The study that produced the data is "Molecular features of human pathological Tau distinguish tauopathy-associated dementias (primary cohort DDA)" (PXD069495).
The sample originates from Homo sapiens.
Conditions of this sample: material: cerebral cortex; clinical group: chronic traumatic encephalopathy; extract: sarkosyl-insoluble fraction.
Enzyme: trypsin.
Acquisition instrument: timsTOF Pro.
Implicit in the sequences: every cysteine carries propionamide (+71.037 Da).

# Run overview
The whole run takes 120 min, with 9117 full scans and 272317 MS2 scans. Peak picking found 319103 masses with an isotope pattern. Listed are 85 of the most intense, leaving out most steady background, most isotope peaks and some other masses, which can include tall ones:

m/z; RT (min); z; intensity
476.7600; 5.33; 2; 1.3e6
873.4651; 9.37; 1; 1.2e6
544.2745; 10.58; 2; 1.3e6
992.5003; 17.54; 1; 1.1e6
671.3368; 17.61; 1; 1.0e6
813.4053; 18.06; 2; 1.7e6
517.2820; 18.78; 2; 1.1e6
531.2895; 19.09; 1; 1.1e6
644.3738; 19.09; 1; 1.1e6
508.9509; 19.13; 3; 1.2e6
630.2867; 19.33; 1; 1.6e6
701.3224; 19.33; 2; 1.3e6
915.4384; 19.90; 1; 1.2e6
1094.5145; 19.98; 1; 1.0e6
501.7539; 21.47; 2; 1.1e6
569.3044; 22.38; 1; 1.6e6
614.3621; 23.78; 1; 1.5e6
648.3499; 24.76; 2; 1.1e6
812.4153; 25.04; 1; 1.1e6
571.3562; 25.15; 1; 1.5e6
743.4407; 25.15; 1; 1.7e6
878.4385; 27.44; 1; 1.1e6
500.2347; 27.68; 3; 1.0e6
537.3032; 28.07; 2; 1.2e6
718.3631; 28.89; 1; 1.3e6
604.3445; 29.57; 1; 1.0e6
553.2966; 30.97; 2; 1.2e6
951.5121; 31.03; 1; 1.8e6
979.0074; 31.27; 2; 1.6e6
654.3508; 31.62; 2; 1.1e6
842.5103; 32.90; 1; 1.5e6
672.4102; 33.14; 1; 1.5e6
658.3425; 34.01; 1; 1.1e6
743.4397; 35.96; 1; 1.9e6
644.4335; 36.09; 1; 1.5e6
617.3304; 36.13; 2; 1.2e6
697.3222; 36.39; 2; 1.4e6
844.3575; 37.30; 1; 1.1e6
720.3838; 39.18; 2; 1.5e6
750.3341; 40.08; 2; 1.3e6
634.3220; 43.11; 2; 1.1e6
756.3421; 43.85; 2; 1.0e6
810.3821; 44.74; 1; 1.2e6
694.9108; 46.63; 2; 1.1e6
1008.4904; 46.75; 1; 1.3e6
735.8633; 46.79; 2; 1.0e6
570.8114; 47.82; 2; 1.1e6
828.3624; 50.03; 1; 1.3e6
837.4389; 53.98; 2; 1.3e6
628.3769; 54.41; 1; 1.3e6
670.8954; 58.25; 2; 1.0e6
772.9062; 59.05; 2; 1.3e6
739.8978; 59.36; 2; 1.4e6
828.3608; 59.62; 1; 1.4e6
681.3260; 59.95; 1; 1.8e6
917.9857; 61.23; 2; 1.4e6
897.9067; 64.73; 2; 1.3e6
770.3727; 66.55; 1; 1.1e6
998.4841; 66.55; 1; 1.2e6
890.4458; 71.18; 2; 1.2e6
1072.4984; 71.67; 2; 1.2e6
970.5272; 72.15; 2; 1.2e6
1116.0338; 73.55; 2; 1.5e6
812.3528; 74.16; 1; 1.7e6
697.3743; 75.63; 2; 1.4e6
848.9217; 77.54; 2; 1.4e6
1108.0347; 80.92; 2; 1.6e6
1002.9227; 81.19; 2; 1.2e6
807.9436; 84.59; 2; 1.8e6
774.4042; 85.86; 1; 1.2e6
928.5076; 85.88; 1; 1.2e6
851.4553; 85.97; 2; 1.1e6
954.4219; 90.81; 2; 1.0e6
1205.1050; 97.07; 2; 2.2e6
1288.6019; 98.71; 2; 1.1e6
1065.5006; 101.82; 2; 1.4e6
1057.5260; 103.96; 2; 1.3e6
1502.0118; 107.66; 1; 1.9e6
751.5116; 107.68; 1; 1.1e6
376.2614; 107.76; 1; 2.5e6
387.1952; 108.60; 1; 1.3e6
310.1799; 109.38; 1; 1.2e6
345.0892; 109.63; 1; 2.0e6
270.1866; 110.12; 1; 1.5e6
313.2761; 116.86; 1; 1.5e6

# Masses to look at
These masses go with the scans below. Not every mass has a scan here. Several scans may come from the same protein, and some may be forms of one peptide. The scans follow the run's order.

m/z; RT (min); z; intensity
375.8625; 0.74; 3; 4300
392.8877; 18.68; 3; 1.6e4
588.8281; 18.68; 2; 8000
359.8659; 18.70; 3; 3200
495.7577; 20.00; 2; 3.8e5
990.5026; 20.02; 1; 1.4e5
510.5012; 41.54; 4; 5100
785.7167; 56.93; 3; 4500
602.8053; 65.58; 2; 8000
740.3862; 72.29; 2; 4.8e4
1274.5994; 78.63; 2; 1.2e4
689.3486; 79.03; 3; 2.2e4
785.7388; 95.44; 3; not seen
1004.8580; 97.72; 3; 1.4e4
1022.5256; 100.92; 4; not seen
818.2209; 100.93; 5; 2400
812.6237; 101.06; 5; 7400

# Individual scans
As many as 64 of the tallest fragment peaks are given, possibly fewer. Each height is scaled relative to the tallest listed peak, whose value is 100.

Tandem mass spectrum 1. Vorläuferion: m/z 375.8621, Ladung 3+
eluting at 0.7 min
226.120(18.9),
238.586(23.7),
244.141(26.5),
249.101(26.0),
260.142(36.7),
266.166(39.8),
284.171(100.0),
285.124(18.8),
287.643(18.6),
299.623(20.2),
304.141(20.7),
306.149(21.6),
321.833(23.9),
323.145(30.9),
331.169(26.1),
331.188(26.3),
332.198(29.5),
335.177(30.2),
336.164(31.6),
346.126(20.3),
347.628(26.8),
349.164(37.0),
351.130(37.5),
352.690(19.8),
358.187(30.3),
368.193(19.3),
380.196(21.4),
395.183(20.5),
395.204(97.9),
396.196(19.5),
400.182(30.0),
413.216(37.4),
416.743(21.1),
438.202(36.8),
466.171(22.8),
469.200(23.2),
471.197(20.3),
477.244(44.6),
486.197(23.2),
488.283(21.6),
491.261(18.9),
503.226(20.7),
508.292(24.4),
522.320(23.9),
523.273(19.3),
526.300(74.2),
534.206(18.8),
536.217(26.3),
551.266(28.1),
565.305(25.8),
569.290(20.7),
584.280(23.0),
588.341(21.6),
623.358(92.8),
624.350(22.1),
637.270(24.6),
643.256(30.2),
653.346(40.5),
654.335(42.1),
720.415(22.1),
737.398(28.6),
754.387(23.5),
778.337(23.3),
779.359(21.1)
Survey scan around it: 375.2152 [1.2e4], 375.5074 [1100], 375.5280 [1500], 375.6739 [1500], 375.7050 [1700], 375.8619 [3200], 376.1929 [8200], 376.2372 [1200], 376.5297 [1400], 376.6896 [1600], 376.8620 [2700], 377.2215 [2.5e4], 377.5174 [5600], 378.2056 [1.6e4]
Explained peaks:
ion	m/z
y2 +HK	284.171
y3 +E	413.216
y4 +L	526.300
y5 +P	623.358
y6 +N	737.398
b2 +MK	260.142
b4 +EN	503.226
y3-H2O	395.204
y3-NH3	396.196
y4-H2O	508.292
b4-NH3	486.197
internal LEH	380.196
internal PLEH	477.244
Sequence: MKENPLEHK
Match confidence: 99%
Source protein: Rho GTPase-activating protein 26 (ARHGAP26, Q9UNA1)

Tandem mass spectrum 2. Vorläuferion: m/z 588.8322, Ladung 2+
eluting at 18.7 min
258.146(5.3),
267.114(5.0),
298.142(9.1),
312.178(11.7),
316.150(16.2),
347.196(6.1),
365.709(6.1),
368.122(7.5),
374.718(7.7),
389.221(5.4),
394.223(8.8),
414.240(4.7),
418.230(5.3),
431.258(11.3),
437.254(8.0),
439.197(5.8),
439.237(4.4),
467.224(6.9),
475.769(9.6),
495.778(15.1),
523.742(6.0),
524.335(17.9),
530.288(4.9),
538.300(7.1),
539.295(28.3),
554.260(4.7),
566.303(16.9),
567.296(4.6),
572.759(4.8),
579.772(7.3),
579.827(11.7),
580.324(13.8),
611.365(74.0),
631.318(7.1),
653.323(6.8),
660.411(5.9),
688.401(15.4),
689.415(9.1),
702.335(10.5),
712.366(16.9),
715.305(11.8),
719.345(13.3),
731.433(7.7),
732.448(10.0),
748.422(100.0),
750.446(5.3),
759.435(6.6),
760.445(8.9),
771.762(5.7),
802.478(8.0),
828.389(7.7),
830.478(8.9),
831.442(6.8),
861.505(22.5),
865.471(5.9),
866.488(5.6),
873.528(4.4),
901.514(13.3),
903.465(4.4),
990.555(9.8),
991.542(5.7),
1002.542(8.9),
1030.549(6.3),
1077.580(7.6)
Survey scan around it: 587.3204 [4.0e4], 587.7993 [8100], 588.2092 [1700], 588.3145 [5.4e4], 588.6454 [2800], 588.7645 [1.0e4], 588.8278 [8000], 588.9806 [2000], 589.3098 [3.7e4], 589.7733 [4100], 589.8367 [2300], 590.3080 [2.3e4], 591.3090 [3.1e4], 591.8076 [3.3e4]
Explained peaks:
ion	m/z
y2 +HR	312.178
y4 +LV	524.335
y5 +S	611.365
y6 +H	748.422
y6^2+	374.718
y7 +I	861.505
y7^2+	431.258
y8 +E	990.555
y8^2+	495.778
y9 +S	1077.580
y9^2+	539.295
b3 +VSE	316.150
b5 +IH	566.303
b6 +S	653.323
b8 +LV	865.471
b9 +H	1002.542
y3-NH3	394.223
y6-H2O^2+	365.709
y9-H2O^2+	530.288
b3-H2O	298.142
a5	538.300
prec-H2O^2+	579.827
prec-NH3^2+	580.324
internal HSLV	437.254
internal SEIH	467.224
Sequence: VSEIHSLVHR
Match confidence: 99%
Source protein: Rho GTPase-activating protein 26 (ARHGAP26, Q9UNA1)

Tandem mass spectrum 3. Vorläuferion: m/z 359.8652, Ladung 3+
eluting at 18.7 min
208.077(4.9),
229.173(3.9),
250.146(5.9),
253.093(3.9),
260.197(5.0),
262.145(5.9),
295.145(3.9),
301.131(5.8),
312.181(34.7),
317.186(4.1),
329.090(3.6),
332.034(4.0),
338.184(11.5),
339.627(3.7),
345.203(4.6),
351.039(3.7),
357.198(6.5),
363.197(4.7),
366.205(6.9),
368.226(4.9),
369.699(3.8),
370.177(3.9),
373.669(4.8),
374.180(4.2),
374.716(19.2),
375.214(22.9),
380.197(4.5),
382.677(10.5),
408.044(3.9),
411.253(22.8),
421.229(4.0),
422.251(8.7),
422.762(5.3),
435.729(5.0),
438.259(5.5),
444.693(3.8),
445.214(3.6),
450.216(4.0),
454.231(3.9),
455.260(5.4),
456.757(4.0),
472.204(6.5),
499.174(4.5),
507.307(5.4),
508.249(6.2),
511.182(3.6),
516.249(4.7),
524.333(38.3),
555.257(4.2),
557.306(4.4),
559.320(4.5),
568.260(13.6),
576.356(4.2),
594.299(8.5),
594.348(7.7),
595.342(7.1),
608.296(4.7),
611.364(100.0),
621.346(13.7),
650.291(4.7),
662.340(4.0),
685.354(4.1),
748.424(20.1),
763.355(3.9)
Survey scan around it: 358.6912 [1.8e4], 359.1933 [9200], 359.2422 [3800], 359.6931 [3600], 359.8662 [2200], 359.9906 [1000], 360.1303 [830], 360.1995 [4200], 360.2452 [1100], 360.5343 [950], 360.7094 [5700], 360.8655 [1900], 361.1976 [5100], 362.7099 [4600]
Against scan 2, the neutral mass is about 99.08 Da lighter. The two peak together, so the shorter may have broken off the longer in the ion source. Shared peaks include that scan's y2, y4, y5, y6 and y6^2+.
Explained peaks:
ion	m/z
y2 +HR	312.181
y3 +V	411.253
y4 +L	524.333
y5 +S	611.364
y6 +H	748.424
y6^2+	374.716
y6^3+	250.146
y4-NH3	507.307
y6-NH3^2+	366.205
y7-H2O^2+	422.251
internal IHS	338.184
internal EIH	380.197
Sequence: SEIHSLVHR
Match confidence: 99%
Source protein: Rho GTPase-activating protein 26 (ARHGAP26, Q9UNA1)

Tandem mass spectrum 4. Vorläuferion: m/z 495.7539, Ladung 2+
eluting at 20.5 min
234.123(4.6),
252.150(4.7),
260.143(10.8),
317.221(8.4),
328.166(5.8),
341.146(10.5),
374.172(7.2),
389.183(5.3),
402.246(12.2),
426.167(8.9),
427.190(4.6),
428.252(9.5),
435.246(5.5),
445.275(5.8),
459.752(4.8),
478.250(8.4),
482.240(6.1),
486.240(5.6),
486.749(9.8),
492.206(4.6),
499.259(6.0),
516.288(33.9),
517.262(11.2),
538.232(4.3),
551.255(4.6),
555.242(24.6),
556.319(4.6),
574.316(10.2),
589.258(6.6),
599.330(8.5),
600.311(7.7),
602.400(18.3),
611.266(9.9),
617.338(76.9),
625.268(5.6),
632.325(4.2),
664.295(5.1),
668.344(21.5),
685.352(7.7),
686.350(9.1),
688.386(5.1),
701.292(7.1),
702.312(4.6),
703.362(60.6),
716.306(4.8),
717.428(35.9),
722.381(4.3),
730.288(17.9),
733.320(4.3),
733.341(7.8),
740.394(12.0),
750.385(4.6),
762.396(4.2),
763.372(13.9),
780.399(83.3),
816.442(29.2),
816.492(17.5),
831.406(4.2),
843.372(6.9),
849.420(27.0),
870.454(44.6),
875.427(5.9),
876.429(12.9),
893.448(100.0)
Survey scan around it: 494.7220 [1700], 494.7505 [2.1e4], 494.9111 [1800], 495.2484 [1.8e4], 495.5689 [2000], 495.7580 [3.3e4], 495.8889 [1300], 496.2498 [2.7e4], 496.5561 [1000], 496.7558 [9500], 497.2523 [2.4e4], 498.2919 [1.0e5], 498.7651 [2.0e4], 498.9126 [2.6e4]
Explained peaks:
ion	m/z
y3 +GLK	317.221
y4 +Q	445.275
y5 +E	574.316
y6 +E	703.362
y7 +L	816.442
y4-NH3	428.252
y6-H2O	685.352
a2	260.143
a3	389.183
Sequence: CLEEQGLK
Match confidence: 99%
Source protein: CTP synthase 1 (CTPS1, P17812)

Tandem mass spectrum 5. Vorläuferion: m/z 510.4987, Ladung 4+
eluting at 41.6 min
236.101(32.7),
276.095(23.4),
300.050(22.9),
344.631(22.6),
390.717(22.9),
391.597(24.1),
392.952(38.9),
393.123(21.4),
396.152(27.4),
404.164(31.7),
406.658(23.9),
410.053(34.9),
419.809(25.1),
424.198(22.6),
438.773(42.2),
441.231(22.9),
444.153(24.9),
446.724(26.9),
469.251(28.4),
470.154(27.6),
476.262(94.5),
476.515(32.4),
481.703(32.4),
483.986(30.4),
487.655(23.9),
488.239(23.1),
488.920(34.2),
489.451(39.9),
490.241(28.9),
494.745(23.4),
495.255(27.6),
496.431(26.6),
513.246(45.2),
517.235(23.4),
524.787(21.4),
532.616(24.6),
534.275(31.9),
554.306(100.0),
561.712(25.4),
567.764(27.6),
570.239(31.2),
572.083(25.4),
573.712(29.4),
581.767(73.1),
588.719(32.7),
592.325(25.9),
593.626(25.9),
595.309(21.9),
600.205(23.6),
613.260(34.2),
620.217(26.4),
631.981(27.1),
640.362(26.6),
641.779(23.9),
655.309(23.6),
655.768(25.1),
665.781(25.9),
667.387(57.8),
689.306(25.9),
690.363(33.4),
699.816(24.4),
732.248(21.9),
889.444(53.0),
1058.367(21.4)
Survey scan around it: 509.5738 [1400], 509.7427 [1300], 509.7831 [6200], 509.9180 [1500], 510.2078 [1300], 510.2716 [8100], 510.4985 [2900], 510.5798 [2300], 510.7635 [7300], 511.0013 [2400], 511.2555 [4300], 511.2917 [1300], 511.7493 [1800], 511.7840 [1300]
Explained peaks:
ion	m/z
y4	554.306
y5 +I	667.387
y7^2+ +HF	476.262
b6	732.248
b10^2+	613.260
y3-NH3	424.198
internal IDHF	513.246
Sequence: M(+15.99)PEEDNKIDHFILEHR
Match confidence: 90%
Source protein: FSD1-like protein (FSD1L, Q9BXM9)

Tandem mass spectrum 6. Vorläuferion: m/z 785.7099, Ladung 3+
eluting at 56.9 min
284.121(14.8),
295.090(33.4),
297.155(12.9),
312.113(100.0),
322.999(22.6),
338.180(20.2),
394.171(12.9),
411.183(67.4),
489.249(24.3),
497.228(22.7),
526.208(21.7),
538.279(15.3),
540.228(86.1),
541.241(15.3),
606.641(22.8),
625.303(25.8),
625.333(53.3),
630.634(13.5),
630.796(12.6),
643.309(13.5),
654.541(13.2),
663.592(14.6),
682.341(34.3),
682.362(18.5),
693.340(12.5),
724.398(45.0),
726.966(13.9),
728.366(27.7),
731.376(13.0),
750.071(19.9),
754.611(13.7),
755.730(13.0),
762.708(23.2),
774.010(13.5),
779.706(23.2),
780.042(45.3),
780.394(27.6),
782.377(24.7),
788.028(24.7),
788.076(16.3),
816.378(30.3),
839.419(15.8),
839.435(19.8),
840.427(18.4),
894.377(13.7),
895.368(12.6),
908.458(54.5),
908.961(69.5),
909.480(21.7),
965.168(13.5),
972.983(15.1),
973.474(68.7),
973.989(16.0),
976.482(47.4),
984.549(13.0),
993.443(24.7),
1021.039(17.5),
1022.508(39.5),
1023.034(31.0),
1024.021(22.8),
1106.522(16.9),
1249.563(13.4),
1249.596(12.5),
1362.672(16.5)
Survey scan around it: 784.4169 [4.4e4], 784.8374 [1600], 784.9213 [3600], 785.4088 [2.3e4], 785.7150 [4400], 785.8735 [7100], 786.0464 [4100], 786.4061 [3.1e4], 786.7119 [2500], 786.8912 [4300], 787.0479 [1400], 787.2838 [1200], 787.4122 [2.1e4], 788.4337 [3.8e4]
Explained peaks:
ion	m/z
y2 +YR	338.180
y5 +SSI	625.333
y6 +V	724.398
y7 +D	839.419
y8 +H	976.482
y9^2+ +V	538.279
y10 +C	1249.596
y10^2+	625.303
y11 +I	1362.672
y12^2+ +V	731.376
y15^2+ +PEQ	908.458
y16^2+ +E	972.983
y17^2+ +V	1022.508
b2 +CH	312.113
b3 +V	411.183
b4 +E	540.228
b7 +PEQ	894.377
b8 +V	993.443
b8^2+	497.228
b9 +I	1106.522
b13^2+	816.378
a2	284.121
prec-H2O^3+	779.706
prec-NH3^3+	780.042
internal CVHD	526.208
y15^2+ 13C	908.961
Sequence: CHVEPEQVICVHDVSSIYR
Match confidence: 99%
Source protein: CTP synthase 1 (CTPS1, P17812)

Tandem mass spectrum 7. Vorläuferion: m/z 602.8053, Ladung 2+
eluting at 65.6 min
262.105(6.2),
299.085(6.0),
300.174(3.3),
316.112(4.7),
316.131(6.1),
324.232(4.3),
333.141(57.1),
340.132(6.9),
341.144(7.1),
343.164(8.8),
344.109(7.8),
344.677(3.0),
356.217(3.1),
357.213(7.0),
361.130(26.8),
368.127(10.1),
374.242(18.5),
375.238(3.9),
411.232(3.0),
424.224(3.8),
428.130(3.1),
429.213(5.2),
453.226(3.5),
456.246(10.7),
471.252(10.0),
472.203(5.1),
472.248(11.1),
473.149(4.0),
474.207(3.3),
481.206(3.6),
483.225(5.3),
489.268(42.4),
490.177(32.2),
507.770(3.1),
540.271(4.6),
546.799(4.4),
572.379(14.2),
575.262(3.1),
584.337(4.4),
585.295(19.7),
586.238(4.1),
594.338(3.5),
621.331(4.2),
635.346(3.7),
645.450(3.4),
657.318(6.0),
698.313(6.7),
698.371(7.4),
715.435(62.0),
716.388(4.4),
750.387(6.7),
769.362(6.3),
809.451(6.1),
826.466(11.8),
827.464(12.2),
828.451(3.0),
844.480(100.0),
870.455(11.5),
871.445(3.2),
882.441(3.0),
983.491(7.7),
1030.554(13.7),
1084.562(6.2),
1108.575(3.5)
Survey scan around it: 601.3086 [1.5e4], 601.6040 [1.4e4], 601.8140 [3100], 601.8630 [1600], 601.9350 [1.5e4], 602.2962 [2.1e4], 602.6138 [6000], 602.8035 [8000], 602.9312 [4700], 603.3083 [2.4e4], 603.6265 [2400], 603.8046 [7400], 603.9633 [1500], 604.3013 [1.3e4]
Explained peaks:
ion	m/z
y3 +NIK	374.242
y4 +D	489.268
y6 +II	715.435
y7 +E	844.480
y8 +W	1030.554
b2 +CW	361.130
b3 +E	490.177
y3-NH3	357.213
y4-H2O	471.252
y5-H2O	584.337
y7-H2O	826.466
a2	333.141
internal WE	316.131
internal IDN	343.164
internal EII	356.217
internal WEI	429.213
internal IIDN	456.246
y7-H2O 13C	827.464
Sequence: CWEIIDNIK
Match confidence: 99%
Source protein: FSD1-like protein (FSD1L, Q9BXM9)

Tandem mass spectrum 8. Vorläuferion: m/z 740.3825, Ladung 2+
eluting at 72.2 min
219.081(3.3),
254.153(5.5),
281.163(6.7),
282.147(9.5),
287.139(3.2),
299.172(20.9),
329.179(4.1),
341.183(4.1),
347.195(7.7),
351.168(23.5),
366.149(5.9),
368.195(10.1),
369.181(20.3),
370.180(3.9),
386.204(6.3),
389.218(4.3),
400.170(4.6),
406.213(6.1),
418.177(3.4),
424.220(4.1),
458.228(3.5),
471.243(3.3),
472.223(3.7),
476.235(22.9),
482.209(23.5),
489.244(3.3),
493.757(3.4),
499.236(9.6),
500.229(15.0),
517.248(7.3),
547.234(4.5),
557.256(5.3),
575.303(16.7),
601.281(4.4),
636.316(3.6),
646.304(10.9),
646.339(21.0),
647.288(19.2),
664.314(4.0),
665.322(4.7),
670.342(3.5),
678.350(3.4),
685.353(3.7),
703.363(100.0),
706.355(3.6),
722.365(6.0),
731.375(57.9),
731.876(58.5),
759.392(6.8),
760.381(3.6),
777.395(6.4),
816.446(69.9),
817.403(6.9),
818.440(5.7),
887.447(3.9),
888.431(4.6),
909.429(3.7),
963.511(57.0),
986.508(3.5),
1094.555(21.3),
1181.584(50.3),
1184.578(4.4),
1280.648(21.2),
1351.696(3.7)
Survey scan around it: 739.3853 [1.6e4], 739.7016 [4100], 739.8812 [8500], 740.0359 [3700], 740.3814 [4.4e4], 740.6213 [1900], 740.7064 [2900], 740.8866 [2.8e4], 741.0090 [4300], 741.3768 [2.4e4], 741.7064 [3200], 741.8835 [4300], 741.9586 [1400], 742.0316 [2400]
Explained peaks:
ion	m/z
y3 +EAK	347.195
y4 +E	476.235
y5 +V	575.303
y6 +A	646.339
y7 +G	703.363
y8 +L	816.446
y9 +F	963.511
y10 +M	1094.555
y11 +S	1181.584
y12 +V	1280.648
y13 +A	1351.696
b3 +QAV	299.172
b4 +S	386.204
b5 +M	517.248
b6 +F	664.314
b7 +L	777.395
y3-H2O	329.179
y4-H2O	458.228
y7-H2O	685.353
b3-H2O	281.163
b3-NH3	282.147
b4-H2O	368.195
b4-NH3	369.181
b5-H2O	499.236
b6-H2O	646.304
b6-NH3	647.288
b7-H2O	759.392
b7-NH3	760.381
b8-NH3	817.403
b9-H2O	887.447
b9-NH3	888.431
b10-H2O	986.508
a6	636.316
prec-H2O^2+	731.375
prec-NH3^2+	731.876
internal SM	219.081
internal SMF	366.149
internal FLGA	389.218
Sequence: QAVSMFLGAVEEAK
Match confidence: 99%
Source protein: Alpha-aminoadipic semialdehyde dehydrogenase (ALDH7A1, P49419)

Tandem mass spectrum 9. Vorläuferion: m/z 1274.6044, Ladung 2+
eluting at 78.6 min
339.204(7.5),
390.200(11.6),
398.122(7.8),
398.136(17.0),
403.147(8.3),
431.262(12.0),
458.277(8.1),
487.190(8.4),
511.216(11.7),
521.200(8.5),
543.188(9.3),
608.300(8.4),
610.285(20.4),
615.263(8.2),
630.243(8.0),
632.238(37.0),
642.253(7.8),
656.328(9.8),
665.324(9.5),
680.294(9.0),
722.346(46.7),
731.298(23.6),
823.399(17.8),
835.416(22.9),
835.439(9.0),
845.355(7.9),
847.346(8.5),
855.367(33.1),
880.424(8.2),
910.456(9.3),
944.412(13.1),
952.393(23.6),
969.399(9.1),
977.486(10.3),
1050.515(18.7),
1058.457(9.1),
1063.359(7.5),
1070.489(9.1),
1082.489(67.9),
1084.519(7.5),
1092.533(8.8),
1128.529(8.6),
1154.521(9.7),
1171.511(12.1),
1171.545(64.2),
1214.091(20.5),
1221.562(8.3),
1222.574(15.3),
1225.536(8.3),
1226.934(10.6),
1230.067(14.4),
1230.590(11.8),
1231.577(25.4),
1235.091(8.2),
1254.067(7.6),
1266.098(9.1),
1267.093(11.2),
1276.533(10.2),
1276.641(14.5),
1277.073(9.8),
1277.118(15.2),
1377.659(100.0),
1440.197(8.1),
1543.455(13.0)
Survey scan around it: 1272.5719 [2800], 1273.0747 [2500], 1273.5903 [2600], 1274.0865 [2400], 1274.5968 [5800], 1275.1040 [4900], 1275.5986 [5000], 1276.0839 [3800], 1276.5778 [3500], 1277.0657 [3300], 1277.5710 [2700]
Explained peaks:
ion	m/z
y4	390.200
y6 +AF	608.300
y7 +G	665.324
y8 +G	722.346
y9 +I	835.439
y12 +GAE	1092.533
y15 +PTS	1377.659
b6	632.238
b7 +V	731.298
b8 +N	845.355
b9 +V	944.412
b10 +N	1058.457
b11 +I	1171.545
b11-NH3	1154.521
prec-NH3^2+	1266.098
Sequence: (+27.99)-GSDCGIVNVNIPTSGAEIGGAFGGEK
Match confidence: 35%
Source protein: Alpha-aminoadipic semialdehyde dehydrogenase (ALDH7A1, P49419), if the peptide is right

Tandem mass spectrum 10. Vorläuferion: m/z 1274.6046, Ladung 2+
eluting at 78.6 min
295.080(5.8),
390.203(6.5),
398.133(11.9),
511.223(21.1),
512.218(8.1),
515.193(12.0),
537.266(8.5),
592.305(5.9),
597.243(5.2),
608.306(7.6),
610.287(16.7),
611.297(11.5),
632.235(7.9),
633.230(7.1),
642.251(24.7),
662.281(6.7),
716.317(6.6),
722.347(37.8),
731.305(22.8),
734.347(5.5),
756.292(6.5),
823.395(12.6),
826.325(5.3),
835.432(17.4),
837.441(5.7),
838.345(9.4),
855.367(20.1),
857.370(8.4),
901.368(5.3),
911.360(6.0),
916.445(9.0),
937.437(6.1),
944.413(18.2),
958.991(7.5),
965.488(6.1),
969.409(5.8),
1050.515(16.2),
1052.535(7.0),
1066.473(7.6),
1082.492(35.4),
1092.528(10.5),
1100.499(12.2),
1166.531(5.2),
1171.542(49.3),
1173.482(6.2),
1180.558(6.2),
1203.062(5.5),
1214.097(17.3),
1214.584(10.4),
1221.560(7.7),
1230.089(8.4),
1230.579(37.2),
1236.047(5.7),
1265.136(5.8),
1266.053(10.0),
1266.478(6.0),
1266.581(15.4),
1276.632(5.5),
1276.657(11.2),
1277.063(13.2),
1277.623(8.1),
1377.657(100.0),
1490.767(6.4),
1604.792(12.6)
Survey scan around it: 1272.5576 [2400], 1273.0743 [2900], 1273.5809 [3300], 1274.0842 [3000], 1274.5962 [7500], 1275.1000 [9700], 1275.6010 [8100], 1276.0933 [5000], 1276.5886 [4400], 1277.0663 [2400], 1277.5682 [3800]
Explained peaks:
ion	m/z
y4	390.203
y5 +F	537.266
y6 +A	608.306
y8 +GG	722.347
y9 +I	835.432
y12 +GAE	1092.528
y15 +PTS	1377.657
y17 +NI	1604.792
y20^2+ +VNV	958.991
b6	632.235
b7 +V	731.305
b9 +NV	944.413
b11 +NI	1171.542
Sequence: (+27.99)-GSDCGIVNVNIPTSGAEIGGAFGGEK
Match confidence: 30%
Also possible: GS(+27.99)DCGIVNVNIPTSGAEIGGAFGGEK, 5%
Source protein: Alpha-aminoadipic semialdehyde dehydrogenase (ALDH7A1, P49419), if the peptide is right

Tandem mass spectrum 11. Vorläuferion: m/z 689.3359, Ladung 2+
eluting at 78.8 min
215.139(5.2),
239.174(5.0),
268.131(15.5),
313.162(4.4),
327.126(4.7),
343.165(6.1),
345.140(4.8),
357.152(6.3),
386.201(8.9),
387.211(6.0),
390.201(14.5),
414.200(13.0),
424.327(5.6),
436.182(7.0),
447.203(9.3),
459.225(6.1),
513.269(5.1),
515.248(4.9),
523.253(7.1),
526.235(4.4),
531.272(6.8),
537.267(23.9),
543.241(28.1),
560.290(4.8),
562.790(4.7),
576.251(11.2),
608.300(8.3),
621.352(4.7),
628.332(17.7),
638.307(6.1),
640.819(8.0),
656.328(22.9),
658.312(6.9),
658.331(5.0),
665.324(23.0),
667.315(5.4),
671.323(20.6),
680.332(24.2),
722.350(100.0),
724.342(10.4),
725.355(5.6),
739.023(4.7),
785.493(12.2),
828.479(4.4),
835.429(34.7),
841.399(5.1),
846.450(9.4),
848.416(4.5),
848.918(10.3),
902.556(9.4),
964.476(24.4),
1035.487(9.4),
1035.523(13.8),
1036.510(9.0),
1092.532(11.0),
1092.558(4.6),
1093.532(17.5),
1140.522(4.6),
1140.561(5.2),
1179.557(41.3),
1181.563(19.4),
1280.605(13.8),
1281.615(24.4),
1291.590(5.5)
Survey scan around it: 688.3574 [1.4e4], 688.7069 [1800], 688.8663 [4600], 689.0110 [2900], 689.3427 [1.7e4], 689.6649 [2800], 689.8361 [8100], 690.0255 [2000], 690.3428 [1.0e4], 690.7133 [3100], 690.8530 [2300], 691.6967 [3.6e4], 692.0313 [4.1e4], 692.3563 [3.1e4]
Explained peaks:
ion	m/z
y4	390.201
y5 +F	537.267
y6 +A	608.300
y7 +G	665.324
y8 +G	722.350
y9 +I	835.429
y10 +E	964.476
y11 +A	1035.523
y12 +G	1092.532
y13 +S	1179.557
y14 +T	1280.605
y14^2+	640.819
b4	343.165
b5 +A	414.200
b6 +E	543.241
b7 +I	656.328
b10 +GGA	841.399
b3-H2O	268.131
b7-H2O	638.307
a6	515.248
a7	628.332
prec-H2O^2+	680.332
internal SGAE	345.140
Sequence: PTSGAEIGGAFGGEK
Match confidence: 99%
Source protein: Alpha-aminoadipic semialdehyde dehydrogenase (ALDH7A1, P49419)

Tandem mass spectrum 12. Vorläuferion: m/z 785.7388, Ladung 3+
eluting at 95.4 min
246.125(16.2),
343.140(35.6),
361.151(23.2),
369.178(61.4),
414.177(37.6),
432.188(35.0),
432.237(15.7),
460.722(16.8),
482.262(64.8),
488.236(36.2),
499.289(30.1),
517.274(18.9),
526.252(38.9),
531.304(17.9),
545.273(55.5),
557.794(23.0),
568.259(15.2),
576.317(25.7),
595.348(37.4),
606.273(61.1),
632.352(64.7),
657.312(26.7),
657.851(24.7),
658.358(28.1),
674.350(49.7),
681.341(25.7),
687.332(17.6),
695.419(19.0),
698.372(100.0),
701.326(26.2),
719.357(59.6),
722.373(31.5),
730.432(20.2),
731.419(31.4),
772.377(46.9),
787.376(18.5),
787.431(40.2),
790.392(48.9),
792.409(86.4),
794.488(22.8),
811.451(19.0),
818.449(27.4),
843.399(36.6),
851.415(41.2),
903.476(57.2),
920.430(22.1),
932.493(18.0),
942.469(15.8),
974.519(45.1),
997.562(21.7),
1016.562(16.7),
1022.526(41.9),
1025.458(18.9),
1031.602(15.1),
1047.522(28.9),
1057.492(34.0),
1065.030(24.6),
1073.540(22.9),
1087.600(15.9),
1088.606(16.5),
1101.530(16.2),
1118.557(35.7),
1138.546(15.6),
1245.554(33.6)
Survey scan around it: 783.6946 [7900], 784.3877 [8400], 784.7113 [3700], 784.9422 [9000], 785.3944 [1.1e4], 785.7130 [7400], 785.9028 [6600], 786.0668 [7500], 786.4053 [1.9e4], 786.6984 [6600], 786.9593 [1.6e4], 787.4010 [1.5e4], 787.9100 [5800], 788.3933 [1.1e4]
Explained peaks:
ion	m/z
y3 +AWR	432.237
y4 +V	531.304
y5 +T	632.352
y6 +V	731.419
y7 +S	818.449
y8 +N	932.493
y9 +D	1047.522
y10 +A	1118.557
b5	526.252
b7 +PV	722.373
b8 +E	851.415
b9 +C	1025.458
b10 +L	1138.546
y10-NH3	1101.530
Sequence: APEIDPVECLVADNSVTVAWR
Match confidence: 90%
Source protein: FSD1-like protein (FSD1L, Q9BXM9)
Likely co-fragmented peptide: IVIGMDVAASEFYR (2+), giving y5 701.326, y7 843.399, y8 942.469, y9 1057.492, y11 1245.554

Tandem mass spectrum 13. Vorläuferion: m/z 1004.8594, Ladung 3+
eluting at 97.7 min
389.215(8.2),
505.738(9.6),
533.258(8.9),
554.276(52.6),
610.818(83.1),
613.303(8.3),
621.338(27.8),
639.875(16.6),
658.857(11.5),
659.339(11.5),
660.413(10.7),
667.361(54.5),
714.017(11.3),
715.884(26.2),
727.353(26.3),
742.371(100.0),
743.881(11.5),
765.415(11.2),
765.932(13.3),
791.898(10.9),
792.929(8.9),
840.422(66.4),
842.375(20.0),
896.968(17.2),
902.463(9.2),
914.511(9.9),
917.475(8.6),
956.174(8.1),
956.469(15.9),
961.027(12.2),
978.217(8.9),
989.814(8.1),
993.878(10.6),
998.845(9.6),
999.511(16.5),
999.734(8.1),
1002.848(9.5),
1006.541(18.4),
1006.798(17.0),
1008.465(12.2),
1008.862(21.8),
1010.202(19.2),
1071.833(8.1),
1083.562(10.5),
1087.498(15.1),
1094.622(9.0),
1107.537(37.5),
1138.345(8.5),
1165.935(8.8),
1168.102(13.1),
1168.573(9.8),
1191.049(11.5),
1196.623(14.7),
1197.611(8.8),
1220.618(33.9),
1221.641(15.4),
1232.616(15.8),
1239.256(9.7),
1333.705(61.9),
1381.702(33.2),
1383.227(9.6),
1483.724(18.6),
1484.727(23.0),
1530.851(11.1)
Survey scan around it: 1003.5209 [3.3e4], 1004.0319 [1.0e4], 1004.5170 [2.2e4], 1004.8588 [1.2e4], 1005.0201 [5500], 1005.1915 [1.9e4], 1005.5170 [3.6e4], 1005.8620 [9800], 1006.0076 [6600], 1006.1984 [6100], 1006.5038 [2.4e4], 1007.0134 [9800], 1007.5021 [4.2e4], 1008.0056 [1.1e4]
Explained peaks:
ion	m/z
y10	1220.618
y10^2+	610.818
y11 +L	1333.705
y11^2+	667.361
y12^2+ +P	715.884
b14^2+	791.898
b15^2+ +P	840.422
b16^2+ +L	896.968
b17^2+ +K	961.027
y11-NH3^2+	658.857
b10-H2O	1087.498
b20-H2O^2+	1168.102
b20-NH3^2+	1168.573
prec-H2O^3+	998.845
Sequence: FSQELLSNGELNHLPLKERM(+15.99)VEIGSR
Match confidence: 45%
Source protein: Nucleolar transcription factor 1 (UBTF, P17480), if the peptide is right

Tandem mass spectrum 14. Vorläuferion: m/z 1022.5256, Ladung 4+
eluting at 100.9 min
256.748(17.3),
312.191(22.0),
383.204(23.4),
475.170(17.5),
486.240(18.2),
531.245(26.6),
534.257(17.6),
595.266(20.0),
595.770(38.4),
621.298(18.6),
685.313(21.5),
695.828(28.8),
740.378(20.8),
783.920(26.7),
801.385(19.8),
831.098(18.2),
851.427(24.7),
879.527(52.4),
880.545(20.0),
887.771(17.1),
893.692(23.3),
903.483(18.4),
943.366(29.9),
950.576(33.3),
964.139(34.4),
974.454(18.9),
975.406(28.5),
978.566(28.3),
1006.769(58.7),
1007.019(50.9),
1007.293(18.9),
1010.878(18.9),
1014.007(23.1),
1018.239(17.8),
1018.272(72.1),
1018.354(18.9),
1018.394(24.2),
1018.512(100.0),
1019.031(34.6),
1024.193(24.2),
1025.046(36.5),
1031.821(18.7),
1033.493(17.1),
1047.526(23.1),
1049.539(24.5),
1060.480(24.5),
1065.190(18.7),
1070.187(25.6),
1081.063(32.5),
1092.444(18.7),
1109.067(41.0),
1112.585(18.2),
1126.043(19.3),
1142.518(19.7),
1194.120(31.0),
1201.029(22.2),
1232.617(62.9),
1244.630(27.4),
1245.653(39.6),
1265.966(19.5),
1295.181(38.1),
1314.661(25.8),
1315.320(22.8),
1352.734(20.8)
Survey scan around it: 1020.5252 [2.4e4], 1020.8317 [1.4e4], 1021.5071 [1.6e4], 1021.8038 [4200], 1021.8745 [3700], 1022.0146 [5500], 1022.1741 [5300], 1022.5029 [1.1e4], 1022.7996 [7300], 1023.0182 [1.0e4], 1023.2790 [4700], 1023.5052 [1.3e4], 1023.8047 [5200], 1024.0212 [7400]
Explained peaks:
ion	m/z
y7	879.527
y8 +A	950.576
y20^2+	1109.067
y22^2+ +GL	1194.120
y23^2+ +T	1244.630
b9	1060.480
b10^2+ +E	595.266
b21^2+	1126.043
b30^3+	1070.187
b12-H2O^2+	685.313
prec-NH3^4+	1018.272
internal PTI	312.191
Sequence: (+27.99)-VMDRPGNYVEPTIVTGLGHDASIAHTETFAPILYVFK
Match confidence: 30%
Source protein: Alpha-aminoadipic semialdehyde dehydrogenase (ALDH7A1, P49419), if the peptide is right

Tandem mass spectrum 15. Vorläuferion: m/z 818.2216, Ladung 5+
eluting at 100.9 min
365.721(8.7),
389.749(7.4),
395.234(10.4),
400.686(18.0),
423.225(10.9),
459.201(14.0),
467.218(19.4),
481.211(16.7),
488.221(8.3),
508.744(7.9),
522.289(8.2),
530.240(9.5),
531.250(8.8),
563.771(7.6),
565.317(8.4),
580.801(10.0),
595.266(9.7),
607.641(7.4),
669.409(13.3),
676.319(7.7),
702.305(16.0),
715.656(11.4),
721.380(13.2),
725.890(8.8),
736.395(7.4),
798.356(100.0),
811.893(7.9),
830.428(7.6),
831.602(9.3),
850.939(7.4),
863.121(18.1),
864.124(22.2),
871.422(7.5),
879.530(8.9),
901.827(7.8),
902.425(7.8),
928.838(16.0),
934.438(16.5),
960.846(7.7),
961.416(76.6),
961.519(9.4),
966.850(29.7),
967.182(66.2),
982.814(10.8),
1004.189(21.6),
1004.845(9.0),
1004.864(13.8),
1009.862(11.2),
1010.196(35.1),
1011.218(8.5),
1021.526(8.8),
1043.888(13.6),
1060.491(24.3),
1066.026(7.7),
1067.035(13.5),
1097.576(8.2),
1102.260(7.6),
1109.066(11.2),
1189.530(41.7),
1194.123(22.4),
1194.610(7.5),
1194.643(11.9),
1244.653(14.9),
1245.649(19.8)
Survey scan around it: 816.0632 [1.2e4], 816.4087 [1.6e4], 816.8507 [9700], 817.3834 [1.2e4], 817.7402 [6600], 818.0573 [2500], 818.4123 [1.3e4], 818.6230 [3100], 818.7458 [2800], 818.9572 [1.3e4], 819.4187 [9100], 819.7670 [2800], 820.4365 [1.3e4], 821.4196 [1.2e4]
Explained peaks:
ion	m/z
y7	879.530
y20^2+	1109.066
y22^2+ +GL	1194.123
y23^2+ +T	1244.653
y24^3+ +V	863.121
y27^3+ +PTI	966.850
y28^3+ +E	1009.862
b4	530.240
b7 +PGN	798.356
b8 +Y	961.416
b8^2+	481.211
b9 +V	1060.491
b10 +E	1189.530
b10^2+	595.266
y27^3+ 13C	967.182
y28^3+ 13C	1010.196
Sequence: (+27.99)-VMDRPGNYVEPTIVTGLGHDASIAHTETFAPILYVFK
Match confidence: 35%
Source protein: Alpha-aminoadipic semialdehyde dehydrogenase (ALDH7A1, P49419), if the peptide is right

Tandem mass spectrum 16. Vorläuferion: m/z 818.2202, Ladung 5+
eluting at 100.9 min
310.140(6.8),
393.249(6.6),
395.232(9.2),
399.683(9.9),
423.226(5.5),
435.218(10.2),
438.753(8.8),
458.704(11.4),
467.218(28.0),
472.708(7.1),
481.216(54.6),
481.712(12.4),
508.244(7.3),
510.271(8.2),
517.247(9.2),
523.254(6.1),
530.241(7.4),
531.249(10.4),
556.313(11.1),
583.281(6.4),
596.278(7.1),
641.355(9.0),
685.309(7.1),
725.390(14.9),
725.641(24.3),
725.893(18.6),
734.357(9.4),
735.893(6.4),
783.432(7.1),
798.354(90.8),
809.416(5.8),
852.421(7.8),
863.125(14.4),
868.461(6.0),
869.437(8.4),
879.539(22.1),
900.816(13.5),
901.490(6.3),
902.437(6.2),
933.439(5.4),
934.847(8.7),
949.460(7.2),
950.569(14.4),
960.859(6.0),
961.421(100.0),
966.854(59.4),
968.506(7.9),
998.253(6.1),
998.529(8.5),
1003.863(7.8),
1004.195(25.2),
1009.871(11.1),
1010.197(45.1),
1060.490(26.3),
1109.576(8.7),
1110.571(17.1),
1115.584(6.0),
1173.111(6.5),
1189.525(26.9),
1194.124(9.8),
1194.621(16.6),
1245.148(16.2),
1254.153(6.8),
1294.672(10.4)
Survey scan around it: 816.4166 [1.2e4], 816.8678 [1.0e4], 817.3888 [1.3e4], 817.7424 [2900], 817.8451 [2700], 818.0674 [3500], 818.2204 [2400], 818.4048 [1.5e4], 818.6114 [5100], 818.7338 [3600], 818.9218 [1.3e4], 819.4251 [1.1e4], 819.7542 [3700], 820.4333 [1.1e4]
Explained peaks:
ion	m/z
y3 +VFK	393.249
y4 +Y	556.313
y7 +PIL	879.539
y8 +A	950.569
y13^2+	783.432
y22^2+	1194.124
y24^3+ +VT	863.125
y25^3+ +I	900.816
y27^3+ +PT	966.854
y28^3+ +E	1009.871
b4	530.241
b7 +PGN	798.354
b7^2+	399.683
b8 +Y	961.421
b8^2+	481.216
b9 +V	1060.490
b10 +E	1189.525
b8-NH3^2+	472.708
b12-H2O^2+	685.309
y22^2+ 13C	1194.621
Sequence: (+27.99)-VMDRPGNYVEPTIVTGLGHDASIAHTETFAPILYVFK
Match confidence: 40%
Source protein: Alpha-aminoadipic semialdehyde dehydrogenase (ALDH7A1, P49419), if the peptide is right

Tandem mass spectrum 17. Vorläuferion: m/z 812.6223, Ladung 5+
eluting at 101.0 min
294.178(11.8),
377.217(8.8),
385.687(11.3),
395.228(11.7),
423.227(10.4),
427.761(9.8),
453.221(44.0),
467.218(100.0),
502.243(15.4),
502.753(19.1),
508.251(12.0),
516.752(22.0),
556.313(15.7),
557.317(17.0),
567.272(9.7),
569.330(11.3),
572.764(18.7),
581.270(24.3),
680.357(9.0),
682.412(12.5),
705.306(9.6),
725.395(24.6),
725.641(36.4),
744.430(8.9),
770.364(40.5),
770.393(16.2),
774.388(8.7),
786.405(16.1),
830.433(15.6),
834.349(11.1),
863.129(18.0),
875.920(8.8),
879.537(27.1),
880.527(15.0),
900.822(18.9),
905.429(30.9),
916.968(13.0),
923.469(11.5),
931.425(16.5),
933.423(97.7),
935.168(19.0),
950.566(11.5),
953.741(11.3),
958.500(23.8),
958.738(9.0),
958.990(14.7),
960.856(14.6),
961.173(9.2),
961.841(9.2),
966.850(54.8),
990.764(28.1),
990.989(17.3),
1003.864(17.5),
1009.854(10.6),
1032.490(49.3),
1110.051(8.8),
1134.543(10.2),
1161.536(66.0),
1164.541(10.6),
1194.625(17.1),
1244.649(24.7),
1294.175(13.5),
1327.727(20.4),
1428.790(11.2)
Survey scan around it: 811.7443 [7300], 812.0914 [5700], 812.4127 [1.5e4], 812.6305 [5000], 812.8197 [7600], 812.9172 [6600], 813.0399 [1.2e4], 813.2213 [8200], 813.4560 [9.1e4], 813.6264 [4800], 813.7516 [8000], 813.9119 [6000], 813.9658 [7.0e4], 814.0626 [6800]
Explained peaks:
ion	m/z
y2 +FK	294.178
y4 +YV	556.313
y7 +PIL	879.537
y8 +A	950.566
y11 +ETF	1327.727
y12 +T	1428.790
y23^2+	1244.649
y24^2+ +V	1294.175
y24^3+	863.129
y25^3+ +I	900.822
y27^3+ +PT	966.850
y28^3+ +E	1009.854
b4	502.243
b7 +PGN	770.364
b7^2+	385.687
b8 +Y	933.423
b8^2+	467.218
b9 +V	1032.490
b9^2+	516.752
b10 +E	1161.536
b10^2+	581.270
b14^2+	786.405
b10-NH3^2+	572.764
a8	905.429
internal PTIVTG	569.330
Sequence: VMDRPGNYVEPTIVTGLGHDASIAHTETFAPILYVFK
Match confidence: 90%
Source protein: Alpha-aminoadipic semialdehyde dehydrogenase (ALDH7A1, P49419)

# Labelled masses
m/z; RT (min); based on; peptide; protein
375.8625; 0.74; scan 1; MKENPLEHK; ARHGAP26
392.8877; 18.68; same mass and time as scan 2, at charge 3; VSEIHSLVHR; ARHGAP26
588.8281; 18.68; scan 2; VSEIHSLVHR; ARHGAP26
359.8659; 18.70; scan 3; SEIHSLVHR; ARHGAP26
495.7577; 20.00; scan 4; CLEEQGLK; CTPS1
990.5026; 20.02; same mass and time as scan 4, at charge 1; CLEEQGLK; CTPS1
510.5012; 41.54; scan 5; M(+15.99)PEEDNKIDHFILEHR; FSD1L
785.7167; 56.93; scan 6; CHVEPEQVICVHDVSSIYR; CTPS1
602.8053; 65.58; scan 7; CWEIIDNIK; FSD1L
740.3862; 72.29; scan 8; QAVSMFLGAVEEAK; ALDH7A1
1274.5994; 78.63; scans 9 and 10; (+27.99)-GSDCGIVNVNIPTSGAEIGGAFGGEK (only a guess); ALDH7A1, if the peptide is right
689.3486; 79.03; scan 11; PTSGAEIGGAFGGEK; ALDH7A1
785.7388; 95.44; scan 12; APEIDPVECLVADNSVTVAWR; FSD1L
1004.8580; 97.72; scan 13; FSQELLSNGELNHLPLKERM(+15.99)VEIGSR (only a guess); UBTF, if the peptide is right
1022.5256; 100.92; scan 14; (+27.99)-VMDRPGNYVEPTIVTGLGHDASIAHTETFAPILYVFK (only a guess); ALDH7A1, if the peptide is right
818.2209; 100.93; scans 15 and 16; (+27.99)-VMDRPGNYVEPTIVTGLGHDASIAHTETFAPILYVFK (only a guess); ALDH7A1, if the peptide is right
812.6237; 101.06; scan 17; VMDRPGNYVEPTIVTGLGHDASIAHTETFAPILYVFK; ALDH7A1

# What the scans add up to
- Scans 1, 2 and 3: 3 peptides of Rho GTPase-activating protein 26 (ARHGAP26, Q9UNA1). These scans cover residues 253-261 and 486-495 of its 814 residues.
- Scans 4 and 6: 2 peptides of CTP synthase 1 (CTPS1, P17812). These scans cover residues 234-252 and 491-498 of its 591 residues.
- Scans 5, 7 and 12: 3 peptides of FSD1-like protein (FSD1L, Q9BXM9). These scans cover residues 199-235 and 250-258 of its 530 residues.
- Scans 8, 11 and 17: 3 peptides of Alpha-aminoadipic semialdehyde dehydrogenase (ALDH7A1, P49419). These scans cover residues 376-389, 401-437 and 486-500 of its 539 residues. Scans 9, 10, 14, 15 and 16 may belong here too.